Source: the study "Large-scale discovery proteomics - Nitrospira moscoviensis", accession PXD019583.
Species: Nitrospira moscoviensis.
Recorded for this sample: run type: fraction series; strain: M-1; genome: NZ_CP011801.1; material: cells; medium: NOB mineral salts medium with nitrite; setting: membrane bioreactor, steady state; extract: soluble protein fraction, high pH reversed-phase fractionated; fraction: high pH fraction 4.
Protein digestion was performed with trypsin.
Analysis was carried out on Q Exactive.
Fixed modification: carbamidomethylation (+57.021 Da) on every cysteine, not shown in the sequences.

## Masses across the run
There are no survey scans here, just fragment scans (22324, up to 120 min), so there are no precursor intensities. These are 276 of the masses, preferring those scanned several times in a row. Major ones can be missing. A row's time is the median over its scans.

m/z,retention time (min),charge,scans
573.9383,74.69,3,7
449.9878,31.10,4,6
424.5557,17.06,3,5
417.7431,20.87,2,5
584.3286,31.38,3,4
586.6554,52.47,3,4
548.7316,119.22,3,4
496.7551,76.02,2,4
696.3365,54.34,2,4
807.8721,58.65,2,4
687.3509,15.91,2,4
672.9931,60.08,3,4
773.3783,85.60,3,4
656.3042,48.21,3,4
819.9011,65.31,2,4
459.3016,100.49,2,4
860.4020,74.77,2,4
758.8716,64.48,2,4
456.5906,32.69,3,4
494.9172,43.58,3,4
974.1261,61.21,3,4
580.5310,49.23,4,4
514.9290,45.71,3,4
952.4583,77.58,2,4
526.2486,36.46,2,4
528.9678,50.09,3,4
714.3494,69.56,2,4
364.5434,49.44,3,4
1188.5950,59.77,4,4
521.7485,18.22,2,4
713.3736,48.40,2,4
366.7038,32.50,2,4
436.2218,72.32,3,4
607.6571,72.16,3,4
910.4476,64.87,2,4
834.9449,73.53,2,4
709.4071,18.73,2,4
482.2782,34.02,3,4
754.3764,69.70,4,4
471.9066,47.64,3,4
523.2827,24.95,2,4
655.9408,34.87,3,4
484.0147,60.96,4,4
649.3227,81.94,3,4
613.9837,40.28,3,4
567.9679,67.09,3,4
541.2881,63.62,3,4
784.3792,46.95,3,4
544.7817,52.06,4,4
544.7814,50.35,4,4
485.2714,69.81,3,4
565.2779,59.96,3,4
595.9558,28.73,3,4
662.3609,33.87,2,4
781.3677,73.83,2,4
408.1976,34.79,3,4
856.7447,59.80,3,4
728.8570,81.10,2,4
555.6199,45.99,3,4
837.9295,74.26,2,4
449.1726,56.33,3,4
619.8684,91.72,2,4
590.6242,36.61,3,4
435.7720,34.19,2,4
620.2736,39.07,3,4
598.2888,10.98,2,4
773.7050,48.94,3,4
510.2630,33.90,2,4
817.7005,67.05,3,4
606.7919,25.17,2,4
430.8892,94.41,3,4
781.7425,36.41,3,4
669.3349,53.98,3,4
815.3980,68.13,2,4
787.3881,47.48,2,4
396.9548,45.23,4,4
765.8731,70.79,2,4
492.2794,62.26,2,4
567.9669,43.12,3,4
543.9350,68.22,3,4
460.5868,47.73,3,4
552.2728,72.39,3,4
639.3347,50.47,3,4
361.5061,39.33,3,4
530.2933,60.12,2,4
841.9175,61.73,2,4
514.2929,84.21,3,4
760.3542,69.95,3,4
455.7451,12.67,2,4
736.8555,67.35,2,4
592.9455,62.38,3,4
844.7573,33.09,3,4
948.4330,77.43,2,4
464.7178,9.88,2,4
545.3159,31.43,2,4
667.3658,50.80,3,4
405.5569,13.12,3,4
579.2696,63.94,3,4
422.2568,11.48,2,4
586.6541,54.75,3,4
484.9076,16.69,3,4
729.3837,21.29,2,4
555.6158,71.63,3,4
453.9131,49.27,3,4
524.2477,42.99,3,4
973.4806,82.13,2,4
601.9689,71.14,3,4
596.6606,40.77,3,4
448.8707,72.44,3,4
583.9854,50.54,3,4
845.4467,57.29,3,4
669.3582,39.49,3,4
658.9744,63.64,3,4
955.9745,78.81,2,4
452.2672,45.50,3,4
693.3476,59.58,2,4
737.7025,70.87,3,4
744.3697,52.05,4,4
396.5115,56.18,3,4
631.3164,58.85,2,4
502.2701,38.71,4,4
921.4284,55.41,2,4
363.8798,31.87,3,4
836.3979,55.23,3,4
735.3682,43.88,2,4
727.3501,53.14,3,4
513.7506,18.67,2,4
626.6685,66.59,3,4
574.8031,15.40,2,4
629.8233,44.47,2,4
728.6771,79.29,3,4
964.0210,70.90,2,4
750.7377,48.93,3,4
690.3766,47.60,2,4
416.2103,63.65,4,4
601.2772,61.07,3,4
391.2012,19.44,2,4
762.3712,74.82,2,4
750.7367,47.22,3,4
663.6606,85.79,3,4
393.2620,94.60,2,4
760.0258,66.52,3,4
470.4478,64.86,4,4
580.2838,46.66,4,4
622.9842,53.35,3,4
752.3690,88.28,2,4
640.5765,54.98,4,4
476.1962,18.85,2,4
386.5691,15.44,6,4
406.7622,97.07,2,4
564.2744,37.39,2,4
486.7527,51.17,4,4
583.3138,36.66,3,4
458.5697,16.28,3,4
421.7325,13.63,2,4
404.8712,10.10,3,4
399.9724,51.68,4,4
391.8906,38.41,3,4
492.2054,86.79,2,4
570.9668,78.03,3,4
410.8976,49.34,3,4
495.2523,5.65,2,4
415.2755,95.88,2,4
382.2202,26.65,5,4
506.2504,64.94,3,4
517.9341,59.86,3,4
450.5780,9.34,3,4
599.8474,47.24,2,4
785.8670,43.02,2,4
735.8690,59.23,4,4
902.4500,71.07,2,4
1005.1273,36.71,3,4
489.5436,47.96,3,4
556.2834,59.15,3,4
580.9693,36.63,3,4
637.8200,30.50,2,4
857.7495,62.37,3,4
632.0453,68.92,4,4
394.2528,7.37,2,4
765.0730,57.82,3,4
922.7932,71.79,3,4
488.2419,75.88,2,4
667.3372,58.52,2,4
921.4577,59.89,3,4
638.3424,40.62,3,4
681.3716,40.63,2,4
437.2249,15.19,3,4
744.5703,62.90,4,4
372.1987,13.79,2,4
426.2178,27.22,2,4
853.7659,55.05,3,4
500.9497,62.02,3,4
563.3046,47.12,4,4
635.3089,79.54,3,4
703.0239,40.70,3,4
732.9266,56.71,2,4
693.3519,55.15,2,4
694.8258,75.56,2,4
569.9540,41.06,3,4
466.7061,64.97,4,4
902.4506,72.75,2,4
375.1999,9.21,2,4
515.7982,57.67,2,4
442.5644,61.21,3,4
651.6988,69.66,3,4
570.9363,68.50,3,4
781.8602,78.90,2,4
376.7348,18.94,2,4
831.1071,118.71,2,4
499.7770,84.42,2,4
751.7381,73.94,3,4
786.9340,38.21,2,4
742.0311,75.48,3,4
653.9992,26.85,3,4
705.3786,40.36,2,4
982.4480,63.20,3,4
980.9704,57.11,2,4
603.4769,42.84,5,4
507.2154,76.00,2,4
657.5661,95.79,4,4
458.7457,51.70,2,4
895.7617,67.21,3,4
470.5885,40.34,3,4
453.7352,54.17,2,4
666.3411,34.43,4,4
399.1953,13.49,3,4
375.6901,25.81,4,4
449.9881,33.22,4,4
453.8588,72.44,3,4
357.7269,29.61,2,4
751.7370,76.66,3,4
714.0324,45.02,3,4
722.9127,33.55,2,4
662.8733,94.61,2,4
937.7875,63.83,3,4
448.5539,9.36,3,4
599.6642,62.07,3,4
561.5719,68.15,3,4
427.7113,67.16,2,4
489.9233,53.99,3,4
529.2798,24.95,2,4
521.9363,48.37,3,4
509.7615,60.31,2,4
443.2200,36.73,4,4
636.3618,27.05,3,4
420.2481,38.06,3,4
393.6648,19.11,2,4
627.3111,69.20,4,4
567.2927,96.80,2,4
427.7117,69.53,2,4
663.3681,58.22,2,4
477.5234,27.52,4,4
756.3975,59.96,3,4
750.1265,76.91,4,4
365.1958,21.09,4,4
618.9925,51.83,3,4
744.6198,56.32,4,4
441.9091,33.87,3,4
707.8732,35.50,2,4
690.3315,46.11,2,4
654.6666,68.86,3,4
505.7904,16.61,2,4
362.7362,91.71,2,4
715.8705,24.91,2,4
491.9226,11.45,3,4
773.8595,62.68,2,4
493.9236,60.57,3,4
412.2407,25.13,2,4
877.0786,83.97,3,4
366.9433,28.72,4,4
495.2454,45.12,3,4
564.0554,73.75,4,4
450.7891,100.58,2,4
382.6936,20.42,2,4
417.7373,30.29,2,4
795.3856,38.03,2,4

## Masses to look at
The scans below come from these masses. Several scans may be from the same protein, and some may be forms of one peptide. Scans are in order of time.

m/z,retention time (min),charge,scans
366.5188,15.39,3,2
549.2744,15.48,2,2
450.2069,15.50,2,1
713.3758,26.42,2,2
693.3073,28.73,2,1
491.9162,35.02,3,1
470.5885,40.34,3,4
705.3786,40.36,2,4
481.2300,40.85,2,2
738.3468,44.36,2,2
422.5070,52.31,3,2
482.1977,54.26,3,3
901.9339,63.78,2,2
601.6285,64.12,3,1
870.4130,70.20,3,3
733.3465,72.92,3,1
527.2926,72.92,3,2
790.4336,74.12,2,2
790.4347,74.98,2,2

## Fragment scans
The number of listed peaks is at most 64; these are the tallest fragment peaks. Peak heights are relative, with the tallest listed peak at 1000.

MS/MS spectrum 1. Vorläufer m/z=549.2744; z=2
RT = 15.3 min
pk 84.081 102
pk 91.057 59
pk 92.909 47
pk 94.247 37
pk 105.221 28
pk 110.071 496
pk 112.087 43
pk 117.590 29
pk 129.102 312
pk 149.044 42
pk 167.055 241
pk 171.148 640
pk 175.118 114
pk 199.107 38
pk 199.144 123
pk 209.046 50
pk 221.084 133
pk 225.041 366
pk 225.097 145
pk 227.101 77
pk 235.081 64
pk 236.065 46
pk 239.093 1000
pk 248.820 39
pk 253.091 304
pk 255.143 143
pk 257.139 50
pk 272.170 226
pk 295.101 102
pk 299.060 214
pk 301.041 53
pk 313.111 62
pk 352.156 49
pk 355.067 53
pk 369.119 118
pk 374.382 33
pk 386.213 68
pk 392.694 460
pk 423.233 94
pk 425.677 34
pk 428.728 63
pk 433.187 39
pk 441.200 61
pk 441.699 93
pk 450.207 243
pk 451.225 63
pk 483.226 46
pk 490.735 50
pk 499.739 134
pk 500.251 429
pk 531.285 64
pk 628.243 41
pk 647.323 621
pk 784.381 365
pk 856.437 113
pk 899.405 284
Sequence: VVDHFNNPR - very strong
Source protein: Iron-sulfur cluster assembly scaffold protein IscU (iscU, A0A0K2GID4)
Peaks accounted for: 110.071 = H immonium, 112.087 = R-17 immonium, 171.148 = a2, 175.118 = y1, 199.144 = b2, 225.097 = DH-28 internal, 253.091 = DH internal, 255.143 = y2-17, 272.170 = y2, 386.213 = y3, 392.694 = y6^2, 423.233 = a4, 441.200 = y7-18^2, 441.699 = y7-17^2, 450.207 = y7^2, 451.225 = b4, 483.226 = y4-17, 490.735 = y8-18^2, 499.739 = y8^2, 500.251 = y4, 647.323 = y5, 784.381 = y6, 899.405 = y7

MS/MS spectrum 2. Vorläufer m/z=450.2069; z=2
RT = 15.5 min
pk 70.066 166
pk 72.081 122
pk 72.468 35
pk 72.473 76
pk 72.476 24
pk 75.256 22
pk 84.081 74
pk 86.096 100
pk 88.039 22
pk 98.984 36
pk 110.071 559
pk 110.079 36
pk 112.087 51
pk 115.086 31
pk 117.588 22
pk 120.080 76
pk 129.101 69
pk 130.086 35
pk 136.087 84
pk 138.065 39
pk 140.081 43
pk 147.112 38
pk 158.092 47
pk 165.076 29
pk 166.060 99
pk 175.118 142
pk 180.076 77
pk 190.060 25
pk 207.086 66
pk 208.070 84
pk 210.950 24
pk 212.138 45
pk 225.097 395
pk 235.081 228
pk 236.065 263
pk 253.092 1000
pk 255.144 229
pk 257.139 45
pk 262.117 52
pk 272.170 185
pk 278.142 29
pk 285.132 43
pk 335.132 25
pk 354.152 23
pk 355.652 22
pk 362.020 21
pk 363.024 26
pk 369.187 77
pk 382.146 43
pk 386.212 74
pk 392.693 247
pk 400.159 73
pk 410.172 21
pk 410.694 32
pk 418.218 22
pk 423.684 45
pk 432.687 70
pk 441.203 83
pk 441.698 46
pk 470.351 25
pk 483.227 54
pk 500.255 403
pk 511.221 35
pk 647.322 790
Relative to scan 1, the neutral mass is about 198.13 Da lighter. Shared peaks include that scan's y1, y2, y3, y4, y5 and y6^2. Moved by the same mass: scan 1's b4 to 253.092 (b2 here).
Sequence: DHFNNPR - very strong
Source protein: Iron-sulfur cluster assembly scaffold protein IscU (iscU, A0A0K2GID4)
Peaks accounted for: 70.066 = P immonium, 88.039 = a1, 110.071 = H immonium, 112.087 = R-17 immonium, 120.080 = F immonium, 158.092 = y1-17, 175.118 = y1, 225.097 = a2, 235.081 = b2-18, 253.092 = b2, 255.144 = y2-17, 257.139 = HF-28 internal, 262.117 = FN internal, 272.170 = y2, 285.132 = HF internal, 369.187 = y3-17, 382.146 = b3-18, 386.212 = y3, 392.693 = y6^2, 400.159 = b3, 441.203 = p-18^2, 441.698 = p-17^2, 483.227 = y4-17, 500.255 = y4, 647.322 = y5

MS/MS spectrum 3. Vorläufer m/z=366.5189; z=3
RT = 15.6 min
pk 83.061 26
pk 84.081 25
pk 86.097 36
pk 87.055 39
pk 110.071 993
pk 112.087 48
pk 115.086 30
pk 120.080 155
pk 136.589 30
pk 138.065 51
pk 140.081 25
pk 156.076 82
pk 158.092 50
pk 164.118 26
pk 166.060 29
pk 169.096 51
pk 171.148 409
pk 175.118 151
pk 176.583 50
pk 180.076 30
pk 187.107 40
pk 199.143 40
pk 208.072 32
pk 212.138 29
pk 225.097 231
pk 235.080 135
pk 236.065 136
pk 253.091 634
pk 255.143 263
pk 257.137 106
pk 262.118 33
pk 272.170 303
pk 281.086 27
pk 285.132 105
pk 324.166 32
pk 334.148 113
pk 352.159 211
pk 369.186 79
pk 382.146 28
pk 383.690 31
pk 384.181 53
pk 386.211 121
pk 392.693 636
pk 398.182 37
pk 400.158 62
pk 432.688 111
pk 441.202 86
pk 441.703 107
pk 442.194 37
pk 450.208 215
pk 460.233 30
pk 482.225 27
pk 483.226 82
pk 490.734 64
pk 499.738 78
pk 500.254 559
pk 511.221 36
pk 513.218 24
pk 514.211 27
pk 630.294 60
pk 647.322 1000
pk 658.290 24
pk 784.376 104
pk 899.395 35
The same neutral mass as scan 1, at another charge and at about the same time. The peaks in common include scan 1's y3, y4, y5, y6, y6^2, y7, y7^2 and y8^2.
Sequence: VVDHFNNPR - very strong
Source protein: Iron-sulfur cluster assembly scaffold protein IscU (iscU, A0A0K2GID4)
Peaks accounted for: 87.055 = N immonium, 110.071 = H immonium, 112.087 = R-17 immonium, 120.080 = F immonium, 136.589 = y2^2, 158.092 = y1-17, 171.148 = a2, 175.118 = y1, 199.143 = b2, 225.097 = DH-28 internal, 253.091 = DH internal, 255.143 = y2-17, 257.137 = HF-28 internal, 262.118 = FN internal, 272.170 = y2, 285.132 = HF internal, 324.166 = y5^2, 352.159 = VDH internal, 369.186 = y3-17, 384.181 = y6-17^2, 386.211 = y3, 392.693 = y6^2, 400.158 = DHF internal, 441.202 = y7-18^2, 450.208 = y7^2, 483.226 = y4-17, 490.734 = y8-18^2, 499.738 = y8^2, 500.254 = y4, 513.218 = HFNN internal, 630.294 = y5-17, 647.322 = y5, 784.376 = y6, 899.395 = y7

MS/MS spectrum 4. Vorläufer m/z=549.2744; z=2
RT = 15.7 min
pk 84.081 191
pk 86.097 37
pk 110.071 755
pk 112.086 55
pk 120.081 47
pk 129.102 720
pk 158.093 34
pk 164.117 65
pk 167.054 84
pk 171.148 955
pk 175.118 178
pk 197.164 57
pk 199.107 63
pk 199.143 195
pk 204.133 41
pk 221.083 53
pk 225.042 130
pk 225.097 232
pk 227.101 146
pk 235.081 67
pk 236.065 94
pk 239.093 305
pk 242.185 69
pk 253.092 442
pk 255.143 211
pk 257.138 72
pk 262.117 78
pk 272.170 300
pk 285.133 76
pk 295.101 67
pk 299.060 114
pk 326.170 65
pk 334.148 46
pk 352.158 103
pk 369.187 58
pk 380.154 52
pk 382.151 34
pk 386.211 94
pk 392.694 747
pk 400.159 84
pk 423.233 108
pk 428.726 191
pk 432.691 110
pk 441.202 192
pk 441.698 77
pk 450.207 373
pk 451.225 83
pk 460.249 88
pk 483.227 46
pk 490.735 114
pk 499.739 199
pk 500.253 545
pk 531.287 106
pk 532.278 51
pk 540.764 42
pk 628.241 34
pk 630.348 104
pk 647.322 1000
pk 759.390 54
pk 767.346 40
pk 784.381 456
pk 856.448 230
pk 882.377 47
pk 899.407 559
The same precursor as scan 1 and at about the same time. Shared peaks include that scan's y3, y4, y5, y6, y6^2, y7, y7^2 and y8^2.
Sequence: VVDHFNNPR - very strong
Source protein: Iron-sulfur cluster assembly scaffold protein IscU (iscU, A0A0K2GID4)
Peaks accounted for: 110.071 = H immonium, 112.086 = R-17 immonium, 120.081 = F immonium, 158.093 = y1-17, 171.148 = a2, 175.118 = y1, 199.143 = b2, 225.097 = DH-28 internal, 253.092 = DH internal, 255.143 = y2-17, 257.138 = HF-28 internal, 262.117 = FN internal, 272.170 = y2, 285.133 = HF internal, 352.158 = VDH internal, 369.187 = y3-17, 386.211 = y3, 392.694 = y6^2, 400.159 = DHF internal, 423.233 = a4, 441.202 = y7-18^2, 441.698 = y7-17^2, 450.207 = y7^2, 451.225 = b4, 483.227 = y4-17, 490.735 = y8-18^2, 499.739 = y8^2, 500.253 = y4, 540.764 = p-17^2, 647.322 = y5, 767.346 = y6-17, 784.381 = y6, 882.377 = y7-17, 899.407 = y7

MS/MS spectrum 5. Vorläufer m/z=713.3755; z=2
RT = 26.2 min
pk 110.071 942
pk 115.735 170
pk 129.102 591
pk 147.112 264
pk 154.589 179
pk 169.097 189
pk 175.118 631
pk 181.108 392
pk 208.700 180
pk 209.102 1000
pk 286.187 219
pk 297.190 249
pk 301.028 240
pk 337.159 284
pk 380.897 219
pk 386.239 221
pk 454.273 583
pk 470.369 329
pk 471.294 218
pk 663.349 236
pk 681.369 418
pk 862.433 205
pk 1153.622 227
Sequence: HAGAQVVVVDM[+15.9949]GVK - strong
Source protein: Nicotinate-nucleotide--dimethylbenzimidazole phosphoribosyltransferase (cobT, A0A0K2GBR3)
Peaks accounted for: 110.071 = H immonium, 129.102 = y1-18, 147.112 = y1, 181.108 = a2, 209.102 = b2, 337.159 = b4, 386.239 = y4-64, 663.349 = b7

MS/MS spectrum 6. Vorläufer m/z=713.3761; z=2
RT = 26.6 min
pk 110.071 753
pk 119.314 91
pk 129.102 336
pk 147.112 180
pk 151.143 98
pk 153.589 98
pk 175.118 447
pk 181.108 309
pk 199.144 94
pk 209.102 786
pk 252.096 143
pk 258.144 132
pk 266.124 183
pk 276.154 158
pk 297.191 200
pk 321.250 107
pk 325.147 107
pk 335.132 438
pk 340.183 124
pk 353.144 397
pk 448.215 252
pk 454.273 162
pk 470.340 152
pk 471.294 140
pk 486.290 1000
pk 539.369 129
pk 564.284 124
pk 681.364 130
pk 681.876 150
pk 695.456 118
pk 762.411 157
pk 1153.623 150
Sequence: HAGAQVVVVDM[+15.9949]GVK - strong
Source protein: Nicotinate-nucleotide--dimethylbenzimidazole phosphoribosyltransferase (cobT, A0A0K2GBR3)
Peaks accounted for: 110.071 = H immonium, 129.102 = y1-18, 147.112 = y1, 181.108 = a2, 209.102 = b2, 266.124 = b3, 564.284 = b6

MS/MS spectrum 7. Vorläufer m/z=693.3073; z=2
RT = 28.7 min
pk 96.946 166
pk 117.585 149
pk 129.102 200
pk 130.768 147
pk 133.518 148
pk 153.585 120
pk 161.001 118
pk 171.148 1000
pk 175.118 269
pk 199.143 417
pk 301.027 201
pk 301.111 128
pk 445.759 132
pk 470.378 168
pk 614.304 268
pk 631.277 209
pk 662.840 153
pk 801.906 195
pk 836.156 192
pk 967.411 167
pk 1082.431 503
Sequence: unassigned

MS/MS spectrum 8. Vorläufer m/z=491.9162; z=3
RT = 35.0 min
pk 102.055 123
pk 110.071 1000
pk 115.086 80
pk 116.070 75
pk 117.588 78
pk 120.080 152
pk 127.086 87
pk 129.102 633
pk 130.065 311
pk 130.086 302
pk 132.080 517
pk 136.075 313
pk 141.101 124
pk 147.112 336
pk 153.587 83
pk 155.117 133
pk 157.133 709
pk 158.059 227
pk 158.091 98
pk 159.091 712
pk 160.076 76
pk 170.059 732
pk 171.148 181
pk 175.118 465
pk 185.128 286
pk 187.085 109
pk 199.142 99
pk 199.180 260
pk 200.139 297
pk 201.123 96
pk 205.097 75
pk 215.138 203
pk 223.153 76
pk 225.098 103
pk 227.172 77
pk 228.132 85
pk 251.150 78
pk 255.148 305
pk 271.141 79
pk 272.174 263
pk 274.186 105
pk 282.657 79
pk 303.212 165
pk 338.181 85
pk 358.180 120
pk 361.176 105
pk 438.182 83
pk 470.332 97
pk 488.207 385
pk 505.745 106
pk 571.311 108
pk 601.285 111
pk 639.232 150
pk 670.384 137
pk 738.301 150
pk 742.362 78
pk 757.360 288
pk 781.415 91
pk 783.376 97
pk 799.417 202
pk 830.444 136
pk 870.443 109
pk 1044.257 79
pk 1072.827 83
Sequence: unassigned

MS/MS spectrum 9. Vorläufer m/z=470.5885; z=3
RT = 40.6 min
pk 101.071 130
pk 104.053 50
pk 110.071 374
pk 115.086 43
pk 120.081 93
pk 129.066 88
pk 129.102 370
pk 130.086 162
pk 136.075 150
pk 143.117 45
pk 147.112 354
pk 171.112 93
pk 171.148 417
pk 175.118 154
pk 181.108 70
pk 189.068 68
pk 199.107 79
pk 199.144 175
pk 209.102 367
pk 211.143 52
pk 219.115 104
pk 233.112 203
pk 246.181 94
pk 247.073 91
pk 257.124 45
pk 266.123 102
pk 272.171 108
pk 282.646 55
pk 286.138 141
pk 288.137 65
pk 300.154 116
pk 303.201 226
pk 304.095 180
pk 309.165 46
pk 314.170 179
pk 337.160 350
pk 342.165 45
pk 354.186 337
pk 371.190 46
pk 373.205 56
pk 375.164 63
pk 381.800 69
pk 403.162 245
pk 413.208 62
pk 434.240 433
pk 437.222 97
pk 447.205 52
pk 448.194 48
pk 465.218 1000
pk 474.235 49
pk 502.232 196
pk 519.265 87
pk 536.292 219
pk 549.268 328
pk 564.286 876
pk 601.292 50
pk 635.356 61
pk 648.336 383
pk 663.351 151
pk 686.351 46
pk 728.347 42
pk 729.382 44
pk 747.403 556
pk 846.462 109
Relative to scan 5, the neutral mass is about 15.99 Da lighter. Shared peaks include that scan's b2, b4, b7 and y1.
Sequence: HAGAQVVVVDMGVK - very strong
Source protein: Nicotinate-nucleotide--dimethylbenzimidazole phosphoribosyltransferase (cobT, A0A0K2GBR3)
Peaks accounted for: 101.071 = Q immonium, 104.053 = M immonium, 110.071 = H immonium, 129.066 = AG internal, 129.102 = y1-18, 130.086 = y1-17, 147.112 = y1, 171.148 = VV-28 internal, 181.108 = a2, 189.068 = MG internal, 199.144 = VV internal, 209.102 = b2, 233.112 = b5^2, 246.181 = y2, 247.073 = DM internal, 257.124 = GAQ internal, 266.123 = b3, 282.646 = b6^2, 288.137 = MGV internal, 303.201 = y3, 304.095 = DMG internal, 309.165 = a4, 314.170 = VVD internal, 337.160 = b4, 373.205 = b8-17^2, 403.162 = VDMG internal, 434.240 = y4, 437.222 = a5, 447.205 = b5-18, 448.194 = b5-17, 465.218 = b5, 536.292 = a6, 549.268 = y5, 564.286 = b6, 635.356 = a7, 648.336 = y6, 663.351 = b7, 747.403 = y7

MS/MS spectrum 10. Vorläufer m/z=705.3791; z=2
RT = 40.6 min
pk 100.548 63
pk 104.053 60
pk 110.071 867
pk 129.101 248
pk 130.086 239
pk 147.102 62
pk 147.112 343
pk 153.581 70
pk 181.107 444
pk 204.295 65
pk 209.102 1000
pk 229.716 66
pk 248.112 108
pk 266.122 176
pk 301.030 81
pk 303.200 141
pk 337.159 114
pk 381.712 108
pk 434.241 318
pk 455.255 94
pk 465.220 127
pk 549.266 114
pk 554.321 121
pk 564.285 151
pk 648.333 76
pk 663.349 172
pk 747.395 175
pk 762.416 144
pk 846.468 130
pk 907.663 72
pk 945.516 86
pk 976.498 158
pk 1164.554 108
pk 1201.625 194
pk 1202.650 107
The same neutral mass as scan 9, in a different charge state and at about the same time. The peaks in common include that scan's b6, b7, y1, y3, y4, y5, y6 and y7.
Sequence: HAGAQVVVVDMGVK - very strong
Source protein: Nicotinate-nucleotide--dimethylbenzimidazole phosphoribosyltransferase (cobT, A0A0K2GBR3)
Peaks accounted for: 104.053 = M immonium, 110.071 = H immonium, 129.101 = y1-18, 130.086 = y1-17, 147.112 = y1, 181.107 = a2, 209.102 = b2, 248.112 = b3-18, 266.122 = b3, 303.200 = y3, 337.159 = b4, 381.712 = b8^2, 434.241 = y4, 465.220 = b5, 549.266 = y5, 564.285 = b6, 648.333 = y6, 663.349 = b7, 747.395 = y7, 762.416 = b8, 846.468 = y8

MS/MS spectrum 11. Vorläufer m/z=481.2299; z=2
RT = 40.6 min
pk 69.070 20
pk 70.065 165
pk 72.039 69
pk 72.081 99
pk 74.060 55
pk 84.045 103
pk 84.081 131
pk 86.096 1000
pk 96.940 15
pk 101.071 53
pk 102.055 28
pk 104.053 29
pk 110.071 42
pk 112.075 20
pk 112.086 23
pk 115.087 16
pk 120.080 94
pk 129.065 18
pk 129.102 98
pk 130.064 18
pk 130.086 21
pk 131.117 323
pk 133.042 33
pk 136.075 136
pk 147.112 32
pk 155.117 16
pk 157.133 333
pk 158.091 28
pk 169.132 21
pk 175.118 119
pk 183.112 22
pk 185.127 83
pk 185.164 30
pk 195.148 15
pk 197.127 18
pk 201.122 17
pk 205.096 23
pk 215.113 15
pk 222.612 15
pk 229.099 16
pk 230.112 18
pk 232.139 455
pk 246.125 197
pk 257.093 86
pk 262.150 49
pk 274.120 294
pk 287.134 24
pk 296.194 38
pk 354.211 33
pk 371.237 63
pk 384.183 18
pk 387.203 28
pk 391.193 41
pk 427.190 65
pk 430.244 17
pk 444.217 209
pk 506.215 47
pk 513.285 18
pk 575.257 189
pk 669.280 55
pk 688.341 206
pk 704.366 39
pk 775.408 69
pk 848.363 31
Sequence: LCIMPDGR - very strong
Source protein: Uncharacterized protein (NITMOv2_2441, A0A0K2GDA6)
Peaks accounted for: 70.065 = P immonium, 86.096 = L/I immonium, 104.053 = M immonium, 112.086 = R-17 immonium, 133.042 = C(cam) immonium, 158.091 = y1-17, 175.118 = y1, 215.113 = y2-17, 222.612 = y4^2, 229.099 = MP internal, 232.139 = y2, 246.125 = a2, 274.120 = b2, 387.203 = b3, 427.190 = y4-17, 444.217 = y4, 575.257 = y5, 688.341 = y6, 848.363 = y7

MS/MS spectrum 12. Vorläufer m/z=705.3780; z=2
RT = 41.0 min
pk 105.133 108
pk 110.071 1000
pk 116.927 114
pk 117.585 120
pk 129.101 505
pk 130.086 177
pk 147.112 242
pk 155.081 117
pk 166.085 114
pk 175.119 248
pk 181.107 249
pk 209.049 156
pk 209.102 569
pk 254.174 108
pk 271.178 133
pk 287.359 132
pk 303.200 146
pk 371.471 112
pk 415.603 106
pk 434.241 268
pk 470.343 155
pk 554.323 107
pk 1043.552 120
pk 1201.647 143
Same precursor as scan 10 and at about the same time. Recurring here: scan 10's b2, y1, y3 and y4.
Sequence: HAGAQVVVVDMGVK - strong
Source protein: Nicotinate-nucleotide--dimethylbenzimidazole phosphoribosyltransferase (cobT, A0A0K2GBR3)
Peaks accounted for: 110.071 = H immonium, 129.101 = y1-18, 130.086 = y1-17, 147.112 = y1, 181.107 = a2, 209.102 = b2, 303.200 = y3, 434.241 = y4, 1201.647 = y12

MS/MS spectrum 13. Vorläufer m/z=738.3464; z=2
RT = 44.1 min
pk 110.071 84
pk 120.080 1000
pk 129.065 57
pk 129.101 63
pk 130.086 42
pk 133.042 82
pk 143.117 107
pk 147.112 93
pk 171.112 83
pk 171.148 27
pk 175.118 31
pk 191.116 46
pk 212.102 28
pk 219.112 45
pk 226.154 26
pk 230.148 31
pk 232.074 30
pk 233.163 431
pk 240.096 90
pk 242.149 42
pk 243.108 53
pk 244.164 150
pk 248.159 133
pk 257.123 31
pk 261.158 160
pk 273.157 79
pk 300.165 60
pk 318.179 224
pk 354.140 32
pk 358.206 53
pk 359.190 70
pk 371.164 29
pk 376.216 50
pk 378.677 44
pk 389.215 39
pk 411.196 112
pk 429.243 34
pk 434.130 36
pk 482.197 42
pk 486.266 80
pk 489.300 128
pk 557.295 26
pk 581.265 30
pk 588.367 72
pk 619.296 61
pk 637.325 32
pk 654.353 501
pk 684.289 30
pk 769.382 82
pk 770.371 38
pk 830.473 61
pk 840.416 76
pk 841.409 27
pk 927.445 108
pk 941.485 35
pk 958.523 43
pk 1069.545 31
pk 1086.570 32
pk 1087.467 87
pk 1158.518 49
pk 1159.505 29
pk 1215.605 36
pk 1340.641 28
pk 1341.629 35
Sequence: GLFACSADPAGGQPK - very strong
Source protein: Uncharacterized protein (NITMOv2_2441, A0A0K2GDA6)
Peaks accounted for: 120.080 = F immonium, 129.065 = AG internal, 129.101 = y1-18, 130.086 = y1-17, 133.042 = C(cam) immonium, 143.117 = a2, 147.112 = y1, 171.112 = b2, 191.116 = FA-28 internal, 219.112 = FA internal, 226.154 = y2-18, 232.074 = AC internal, 243.108 = GGQ internal, 244.164 = y2, 318.179 = b3, 389.215 = b4, 411.196 = PAGGQ internal, 429.243 = y4, 434.130 = CSAD internal, 486.266 = y5, 557.295 = y6, 637.325 = y7-17, 654.353 = y7, 769.382 = y8, 840.416 = y9, 927.445 = y10, 1158.518 = y12
Probably mixed in: FLEQQNQVLQTK, charge 2, m/z 738.39; its peaks: 248.159 = y2, 261.158 = b2, 376.216 = y3, 489.300 = y4, 588.367 = y5, 830.473 = y7, 958.523 = y8

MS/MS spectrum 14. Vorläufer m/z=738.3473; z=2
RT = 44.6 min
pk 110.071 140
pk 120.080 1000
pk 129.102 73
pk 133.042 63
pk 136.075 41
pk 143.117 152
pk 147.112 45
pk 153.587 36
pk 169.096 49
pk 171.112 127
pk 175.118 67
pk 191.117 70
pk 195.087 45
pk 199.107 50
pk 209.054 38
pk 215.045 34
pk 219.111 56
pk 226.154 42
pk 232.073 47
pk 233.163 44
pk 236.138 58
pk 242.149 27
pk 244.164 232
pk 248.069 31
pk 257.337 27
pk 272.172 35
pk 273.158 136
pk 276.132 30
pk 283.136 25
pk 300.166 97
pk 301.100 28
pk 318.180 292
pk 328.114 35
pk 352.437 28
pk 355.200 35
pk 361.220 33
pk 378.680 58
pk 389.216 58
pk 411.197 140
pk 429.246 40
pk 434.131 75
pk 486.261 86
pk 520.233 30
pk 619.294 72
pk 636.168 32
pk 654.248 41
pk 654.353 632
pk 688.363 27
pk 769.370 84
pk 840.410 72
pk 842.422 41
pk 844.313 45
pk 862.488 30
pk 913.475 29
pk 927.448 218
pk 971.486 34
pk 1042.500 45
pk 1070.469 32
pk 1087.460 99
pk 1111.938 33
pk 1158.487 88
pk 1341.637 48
Same precursor as scan 13 and at about the same time. The peaks in common include that scan's y1, y2, y4, y5, y7, y8, y9 and y10.
Sequence: GLFACSADPAGGQPK - very strong
Source protein: Uncharacterized protein (NITMOv2_2441, A0A0K2GDA6)
Peaks accounted for: 120.080 = F immonium, 129.102 = y1-18, 133.042 = C(cam) immonium, 143.117 = a2, 147.112 = y1, 169.096 = PA internal, 171.112 = b2, 191.117 = FA-28 internal, 219.111 = FA internal, 226.154 = y2-18, 232.073 = AC internal, 244.164 = y2, 248.069 = CS internal, 283.136 = GQP internal, 300.166 = b3-18, 318.180 = b3, 355.200 = y3-17, 361.220 = a4, 389.216 = b4, 411.197 = PAGGQ internal, 429.246 = y4, 434.131 = CSAD internal, 486.261 = y5, 654.353 = y7, 769.370 = y8, 840.410 = y9, 927.448 = y10, 1087.460 = y11

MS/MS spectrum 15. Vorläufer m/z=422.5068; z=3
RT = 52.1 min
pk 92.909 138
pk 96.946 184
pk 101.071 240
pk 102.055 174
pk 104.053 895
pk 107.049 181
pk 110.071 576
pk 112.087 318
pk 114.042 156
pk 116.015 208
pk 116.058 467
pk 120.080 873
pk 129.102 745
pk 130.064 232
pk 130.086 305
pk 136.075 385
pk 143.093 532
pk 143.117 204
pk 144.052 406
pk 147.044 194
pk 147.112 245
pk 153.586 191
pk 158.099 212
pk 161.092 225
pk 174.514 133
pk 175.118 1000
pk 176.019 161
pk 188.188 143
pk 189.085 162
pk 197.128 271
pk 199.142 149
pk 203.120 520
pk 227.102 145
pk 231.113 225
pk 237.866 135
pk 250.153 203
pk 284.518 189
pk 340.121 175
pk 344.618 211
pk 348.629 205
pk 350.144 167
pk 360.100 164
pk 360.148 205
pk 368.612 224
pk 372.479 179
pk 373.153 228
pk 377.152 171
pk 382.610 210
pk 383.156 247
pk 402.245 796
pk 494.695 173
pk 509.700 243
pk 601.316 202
Sequence: no confident match

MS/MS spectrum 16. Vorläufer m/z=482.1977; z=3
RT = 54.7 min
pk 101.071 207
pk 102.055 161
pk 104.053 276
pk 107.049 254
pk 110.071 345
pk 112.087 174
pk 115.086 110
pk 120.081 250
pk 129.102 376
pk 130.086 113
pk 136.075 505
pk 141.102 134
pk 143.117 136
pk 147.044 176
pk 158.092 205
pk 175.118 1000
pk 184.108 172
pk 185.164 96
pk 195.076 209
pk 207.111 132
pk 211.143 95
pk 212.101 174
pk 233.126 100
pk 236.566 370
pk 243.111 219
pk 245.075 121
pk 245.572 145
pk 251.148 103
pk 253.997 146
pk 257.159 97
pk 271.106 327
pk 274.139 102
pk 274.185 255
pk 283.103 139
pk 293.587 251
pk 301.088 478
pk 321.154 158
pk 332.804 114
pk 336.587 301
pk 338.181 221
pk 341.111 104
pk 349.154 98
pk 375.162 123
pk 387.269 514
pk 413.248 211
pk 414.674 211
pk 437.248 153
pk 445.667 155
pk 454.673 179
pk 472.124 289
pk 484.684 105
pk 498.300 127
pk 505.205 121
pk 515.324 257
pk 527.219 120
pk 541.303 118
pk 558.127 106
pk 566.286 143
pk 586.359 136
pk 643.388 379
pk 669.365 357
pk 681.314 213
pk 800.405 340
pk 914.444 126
Sequence: no confident match

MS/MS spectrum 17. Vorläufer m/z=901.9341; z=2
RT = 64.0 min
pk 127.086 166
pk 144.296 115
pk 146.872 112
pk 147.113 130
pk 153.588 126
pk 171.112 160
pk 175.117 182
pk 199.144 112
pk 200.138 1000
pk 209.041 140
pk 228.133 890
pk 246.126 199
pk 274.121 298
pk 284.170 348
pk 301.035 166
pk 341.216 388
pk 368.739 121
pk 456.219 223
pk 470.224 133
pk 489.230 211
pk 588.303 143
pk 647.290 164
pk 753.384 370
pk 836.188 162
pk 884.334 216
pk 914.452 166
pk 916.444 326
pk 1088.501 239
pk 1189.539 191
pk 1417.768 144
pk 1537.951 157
Sequence: NILCLTGDYPTVGDHK - very strong
Source protein: Methylenetetrahydrofolate reductase (metF, A0A0K2G846)
Peaks accounted for: 147.113 = y1, 200.138 = a2, 228.133 = b2, 246.126 = LC-28 internal, 274.121 = LC internal, 284.170 = y2, 341.216 = b3, 456.219 = y4, 470.224 = PTVGD internal, 753.384 = y7, 916.444 = y8, 1088.501 = y10, 1189.539 = y11

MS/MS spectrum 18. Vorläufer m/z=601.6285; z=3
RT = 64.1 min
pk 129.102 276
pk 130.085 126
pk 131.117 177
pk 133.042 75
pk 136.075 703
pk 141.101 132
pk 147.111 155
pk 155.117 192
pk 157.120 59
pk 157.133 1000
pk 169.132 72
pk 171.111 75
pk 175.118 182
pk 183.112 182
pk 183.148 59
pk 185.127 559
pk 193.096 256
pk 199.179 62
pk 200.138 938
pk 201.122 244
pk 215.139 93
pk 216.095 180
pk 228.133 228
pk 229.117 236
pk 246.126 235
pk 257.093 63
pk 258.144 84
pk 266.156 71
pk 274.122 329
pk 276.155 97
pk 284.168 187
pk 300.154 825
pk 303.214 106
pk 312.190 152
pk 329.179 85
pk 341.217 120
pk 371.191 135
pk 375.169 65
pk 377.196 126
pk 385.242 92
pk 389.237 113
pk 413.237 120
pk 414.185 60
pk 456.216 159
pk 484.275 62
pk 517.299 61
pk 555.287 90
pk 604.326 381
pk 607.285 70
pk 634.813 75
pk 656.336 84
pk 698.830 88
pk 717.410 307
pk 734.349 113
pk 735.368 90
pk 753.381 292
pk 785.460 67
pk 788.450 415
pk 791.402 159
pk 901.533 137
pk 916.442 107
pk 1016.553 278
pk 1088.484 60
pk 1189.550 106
Same neutral mass as scan 17, at another charge and at about the same time. The peaks in common include that scan's b3, y1, y2, y4, y7, y8, y10 and y11.
Sequence: NILCLTGDYPTVGDHK - very strong
Source protein: Methylenetetrahydrofolate reductase (metF, A0A0K2G846)
Peaks accounted for: 129.102 = y1-18, 130.085 = y1-17, 133.042 = C(cam) immonium, 136.075 = Y immonium, 147.111 = y1, 200.138 = a2, 228.133 = b2, 258.144 = TVG internal, 284.168 = y2, 341.217 = b3, 375.169 = CLT internal, 377.196 = y7^2, 456.216 = y4, 555.287 = y5, 656.336 = y6, 735.368 = y7-18, 753.381 = y7, 916.442 = y8, 1088.484 = y10, 1189.550 = y11
Probably mixed in: ALDLALSQIEK, charge 2, m/z 600.84; its peaks: 185.127 = b2, 276.155 = y2, 300.154 = b3, 389.237 = y3, 413.237 = b4, 484.275 = b5, 604.326 = y5, 717.410 = y6, 788.450 = y7, 901.533 = y8, 1016.553 = y9

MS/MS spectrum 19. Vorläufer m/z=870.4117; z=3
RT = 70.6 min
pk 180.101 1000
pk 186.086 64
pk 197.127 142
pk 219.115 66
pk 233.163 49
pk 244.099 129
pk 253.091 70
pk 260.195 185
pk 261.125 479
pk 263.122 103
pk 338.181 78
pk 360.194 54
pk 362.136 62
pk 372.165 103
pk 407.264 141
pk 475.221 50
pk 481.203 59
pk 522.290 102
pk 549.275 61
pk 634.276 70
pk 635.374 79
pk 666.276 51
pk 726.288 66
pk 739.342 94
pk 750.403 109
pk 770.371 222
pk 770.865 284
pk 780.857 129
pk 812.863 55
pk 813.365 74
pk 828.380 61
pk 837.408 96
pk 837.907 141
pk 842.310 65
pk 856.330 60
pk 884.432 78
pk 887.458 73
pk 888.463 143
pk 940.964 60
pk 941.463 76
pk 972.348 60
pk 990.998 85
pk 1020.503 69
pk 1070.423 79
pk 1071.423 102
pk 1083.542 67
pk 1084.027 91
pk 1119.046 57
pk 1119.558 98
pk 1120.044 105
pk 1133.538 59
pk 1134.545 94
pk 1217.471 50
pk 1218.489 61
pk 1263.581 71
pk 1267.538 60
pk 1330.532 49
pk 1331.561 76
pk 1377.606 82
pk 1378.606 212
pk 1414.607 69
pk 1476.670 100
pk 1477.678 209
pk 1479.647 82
Sequence: MAEFM[+15.9949]NANIPGVSVPQEM[+15.9949]IEELK - weak / M[+15.9949]AEFMNANIPGVSVPQEM[+15.9949]IEELK - very weak
Source protein: Methylenetetrahydrofolate reductase (metF, A0A0K2G846), if the peptide is right
Peaks accounted for (top candidate): 260.195 = y2, 1378.606 = b13, 1477.678 = b14

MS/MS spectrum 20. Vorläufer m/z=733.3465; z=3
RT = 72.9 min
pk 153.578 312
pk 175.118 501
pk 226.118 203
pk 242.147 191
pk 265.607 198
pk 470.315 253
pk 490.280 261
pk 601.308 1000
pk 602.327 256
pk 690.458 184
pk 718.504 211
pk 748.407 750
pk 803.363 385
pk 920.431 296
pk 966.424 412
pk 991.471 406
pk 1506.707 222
Sequence: KGETFEDLALQYSDGPNASR - strong
Source protein: Putative Peptidylprolyl isomerase (NITMOv2_4629, A0A0K2GJ80)
Peaks accounted for: 175.118 = y1, 242.147 = LQ internal, 601.308 = y6, 803.363 = y8, 920.431 = b8, 966.424 = y9, 991.471 = b9, 1506.707 = y14

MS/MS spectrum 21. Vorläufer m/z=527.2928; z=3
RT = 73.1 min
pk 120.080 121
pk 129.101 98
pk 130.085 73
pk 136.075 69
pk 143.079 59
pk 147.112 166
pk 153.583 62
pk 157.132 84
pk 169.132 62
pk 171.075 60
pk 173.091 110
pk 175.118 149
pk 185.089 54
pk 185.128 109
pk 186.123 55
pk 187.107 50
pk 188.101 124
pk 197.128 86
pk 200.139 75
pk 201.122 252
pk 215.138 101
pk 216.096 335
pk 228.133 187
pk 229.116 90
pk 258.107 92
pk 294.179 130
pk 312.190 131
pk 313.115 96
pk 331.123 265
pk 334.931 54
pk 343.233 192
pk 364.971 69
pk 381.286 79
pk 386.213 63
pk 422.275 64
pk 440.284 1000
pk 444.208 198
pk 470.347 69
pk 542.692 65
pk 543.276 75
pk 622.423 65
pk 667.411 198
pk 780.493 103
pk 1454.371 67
Sequence: NTDIVQELNLPPVK - very strong
Source protein: Iron-sulfur cluster assembly scaffold protein IscU (iscU, A0A0K2GID4)
Peaks accounted for: 129.101 = y1-18, 130.085 = y1-17, 147.112 = y1, 169.132 = PV-28 internal, 188.101 = a2, 197.128 = PV internal, 200.139 = VQ-28 internal, 201.122 = DI-28 internal, 216.096 = b2, 228.133 = VQ internal, 229.116 = DI internal, 258.107 = QE internal, 294.179 = PPV internal, 313.115 = b3-18, 331.123 = b3, 343.233 = y3, 422.275 = y4-18, 440.284 = y4, 444.208 = b4, 543.276 = b5, 667.411 = y6, 780.493 = y7

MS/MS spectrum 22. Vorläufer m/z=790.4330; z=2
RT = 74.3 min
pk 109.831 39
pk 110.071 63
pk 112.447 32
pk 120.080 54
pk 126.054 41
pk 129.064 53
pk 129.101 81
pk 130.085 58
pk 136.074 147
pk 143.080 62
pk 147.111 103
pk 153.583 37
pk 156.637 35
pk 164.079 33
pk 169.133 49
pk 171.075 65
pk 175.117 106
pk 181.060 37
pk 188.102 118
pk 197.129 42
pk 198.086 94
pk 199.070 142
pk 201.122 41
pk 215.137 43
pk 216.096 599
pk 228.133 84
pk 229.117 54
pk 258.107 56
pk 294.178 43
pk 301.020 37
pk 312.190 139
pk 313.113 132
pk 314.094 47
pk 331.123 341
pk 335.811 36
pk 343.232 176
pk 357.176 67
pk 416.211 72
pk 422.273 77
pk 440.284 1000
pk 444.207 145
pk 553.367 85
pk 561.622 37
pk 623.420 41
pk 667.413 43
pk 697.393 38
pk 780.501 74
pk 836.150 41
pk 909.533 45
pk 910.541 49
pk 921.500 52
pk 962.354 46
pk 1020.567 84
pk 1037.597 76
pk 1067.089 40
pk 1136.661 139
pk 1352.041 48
The same neutral mass as scan 21, in a different charge state. Shared peaks include scan 21's b2, b3, b4, y1, y3, y4 and y6.
Sequence: NTDIVQELNLPPVK - very strong
Source protein: Iron-sulfur cluster assembly scaffold protein IscU (iscU, A0A0K2GID4)
Peaks accounted for: 129.101 = y1-18, 130.085 = y1-17, 147.111 = y1, 169.133 = PV-28 internal, 188.102 = a2, 197.129 = PV internal, 198.086 = b2-18, 199.070 = b2-17, 201.122 = DI-28 internal, 216.096 = b2, 228.133 = VQ internal, 229.117 = DI internal, 258.107 = QE internal, 294.178 = PPV internal, 313.113 = b3-18, 314.094 = b3-17, 331.123 = b3, 343.232 = y3, 357.176 = VQE internal, 416.211 = a4, 422.273 = y4-18, 440.284 = y4, 444.207 = b4, 553.367 = y5, 667.413 = y6, 909.533 = y8, 910.541 = y8 iso1, 1020.567 = y9-17, 1037.597 = y9, 1136.661 = y10

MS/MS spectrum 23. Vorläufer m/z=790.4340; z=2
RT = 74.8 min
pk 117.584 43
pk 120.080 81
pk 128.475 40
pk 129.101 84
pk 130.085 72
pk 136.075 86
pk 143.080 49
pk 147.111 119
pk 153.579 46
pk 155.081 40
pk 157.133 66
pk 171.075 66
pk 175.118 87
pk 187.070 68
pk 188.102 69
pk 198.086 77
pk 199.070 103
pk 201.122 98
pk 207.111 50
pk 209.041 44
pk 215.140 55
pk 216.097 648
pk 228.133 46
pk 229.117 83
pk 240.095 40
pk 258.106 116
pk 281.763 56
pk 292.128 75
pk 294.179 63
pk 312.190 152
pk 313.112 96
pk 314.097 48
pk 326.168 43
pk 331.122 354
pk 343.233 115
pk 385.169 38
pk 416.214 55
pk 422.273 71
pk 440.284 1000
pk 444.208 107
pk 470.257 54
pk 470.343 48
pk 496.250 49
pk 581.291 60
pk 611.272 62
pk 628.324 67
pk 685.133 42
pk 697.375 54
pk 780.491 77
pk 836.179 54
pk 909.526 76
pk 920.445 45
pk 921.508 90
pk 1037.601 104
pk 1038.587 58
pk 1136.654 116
The same precursor as scan 22 and at about the same time. The peaks in common include that scan's b3, b4, y1, y3, y4, y8, y9 and y10.
Sequence: NTDIVQELNLPPVK - very strong
Source protein: Iron-sulfur cluster assembly scaffold protein IscU (iscU, A0A0K2GID4)
Peaks accounted for: 129.101 = y1-18, 130.085 = y1-17, 147.111 = y1, 188.102 = a2, 198.086 = b2-18, 199.070 = b2-17, 201.122 = DI-28 internal, 216.097 = b2, 228.133 = VQ internal, 229.117 = DI internal, 240.095 = QE-18 internal, 258.106 = QE internal, 294.179 = PPV internal, 313.112 = b3-18, 314.097 = b3-17, 331.122 = b3, 343.233 = y3, 416.214 = a4, 422.273 = y4-18, 440.284 = y4, 444.208 = b4, 470.257 = IVQE internal, 780.491 = y7, 909.526 = y8, 1037.601 = y9, 1136.654 = y10

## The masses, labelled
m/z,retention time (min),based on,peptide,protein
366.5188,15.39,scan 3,VVDHFNNPR,iscU
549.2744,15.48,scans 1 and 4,VVDHFNNPR,iscU
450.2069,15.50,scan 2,DHFNNPR,iscU
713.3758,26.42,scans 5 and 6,HAGAQVVVVDM[+15.9949]GVK,cobT
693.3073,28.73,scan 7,not assigned,-
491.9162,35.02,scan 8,not assigned,-
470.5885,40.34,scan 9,HAGAQVVVVDMGVK,cobT
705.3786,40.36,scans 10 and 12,HAGAQVVVVDMGVK,cobT
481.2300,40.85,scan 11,LCIMPDGR,Uncharacterized protein (A0A0K2GDA6)
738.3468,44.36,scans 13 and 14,GLFACSADPAGGQPK,Uncharacterized protein (A0A0K2GDA6)
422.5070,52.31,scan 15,not assigned,-
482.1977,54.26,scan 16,not assigned,-
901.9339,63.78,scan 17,NILCLTGDYPTVGDHK,metF
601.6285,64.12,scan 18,NILCLTGDYPTVGDHK,metF
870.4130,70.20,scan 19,MAEFM[+15.9949]NANIPGVSVPQEM[+15.9949]IEELK (only a guess),"metF, if the peptide is right"
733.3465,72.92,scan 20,KGETFEDLALQYSDGPNASR,Putative Peptidylprolyl isomerase (A0A0K2GJ80)
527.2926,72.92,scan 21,NTDIVQELNLPPVK,iscU
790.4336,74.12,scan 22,NTDIVQELNLPPVK,iscU
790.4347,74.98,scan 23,NTDIVQELNLPPVK,iscU

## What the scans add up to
- Scans 1, 2, 3, 4, 21, 22 and 23: 3 peptides of Iron-sulfur cluster assembly scaffold protein IscU (iscU, A0A0K2GID4). These scans cover residues 7-15 and 89-102 of its 136 residues.
- Scans 11, 13 and 14: 2 peptides of Uncharacterized protein (NITMOv2_2441, A0A0K2GDA6). These scans cover residues 83-97 and 179-186 of its 284 residues.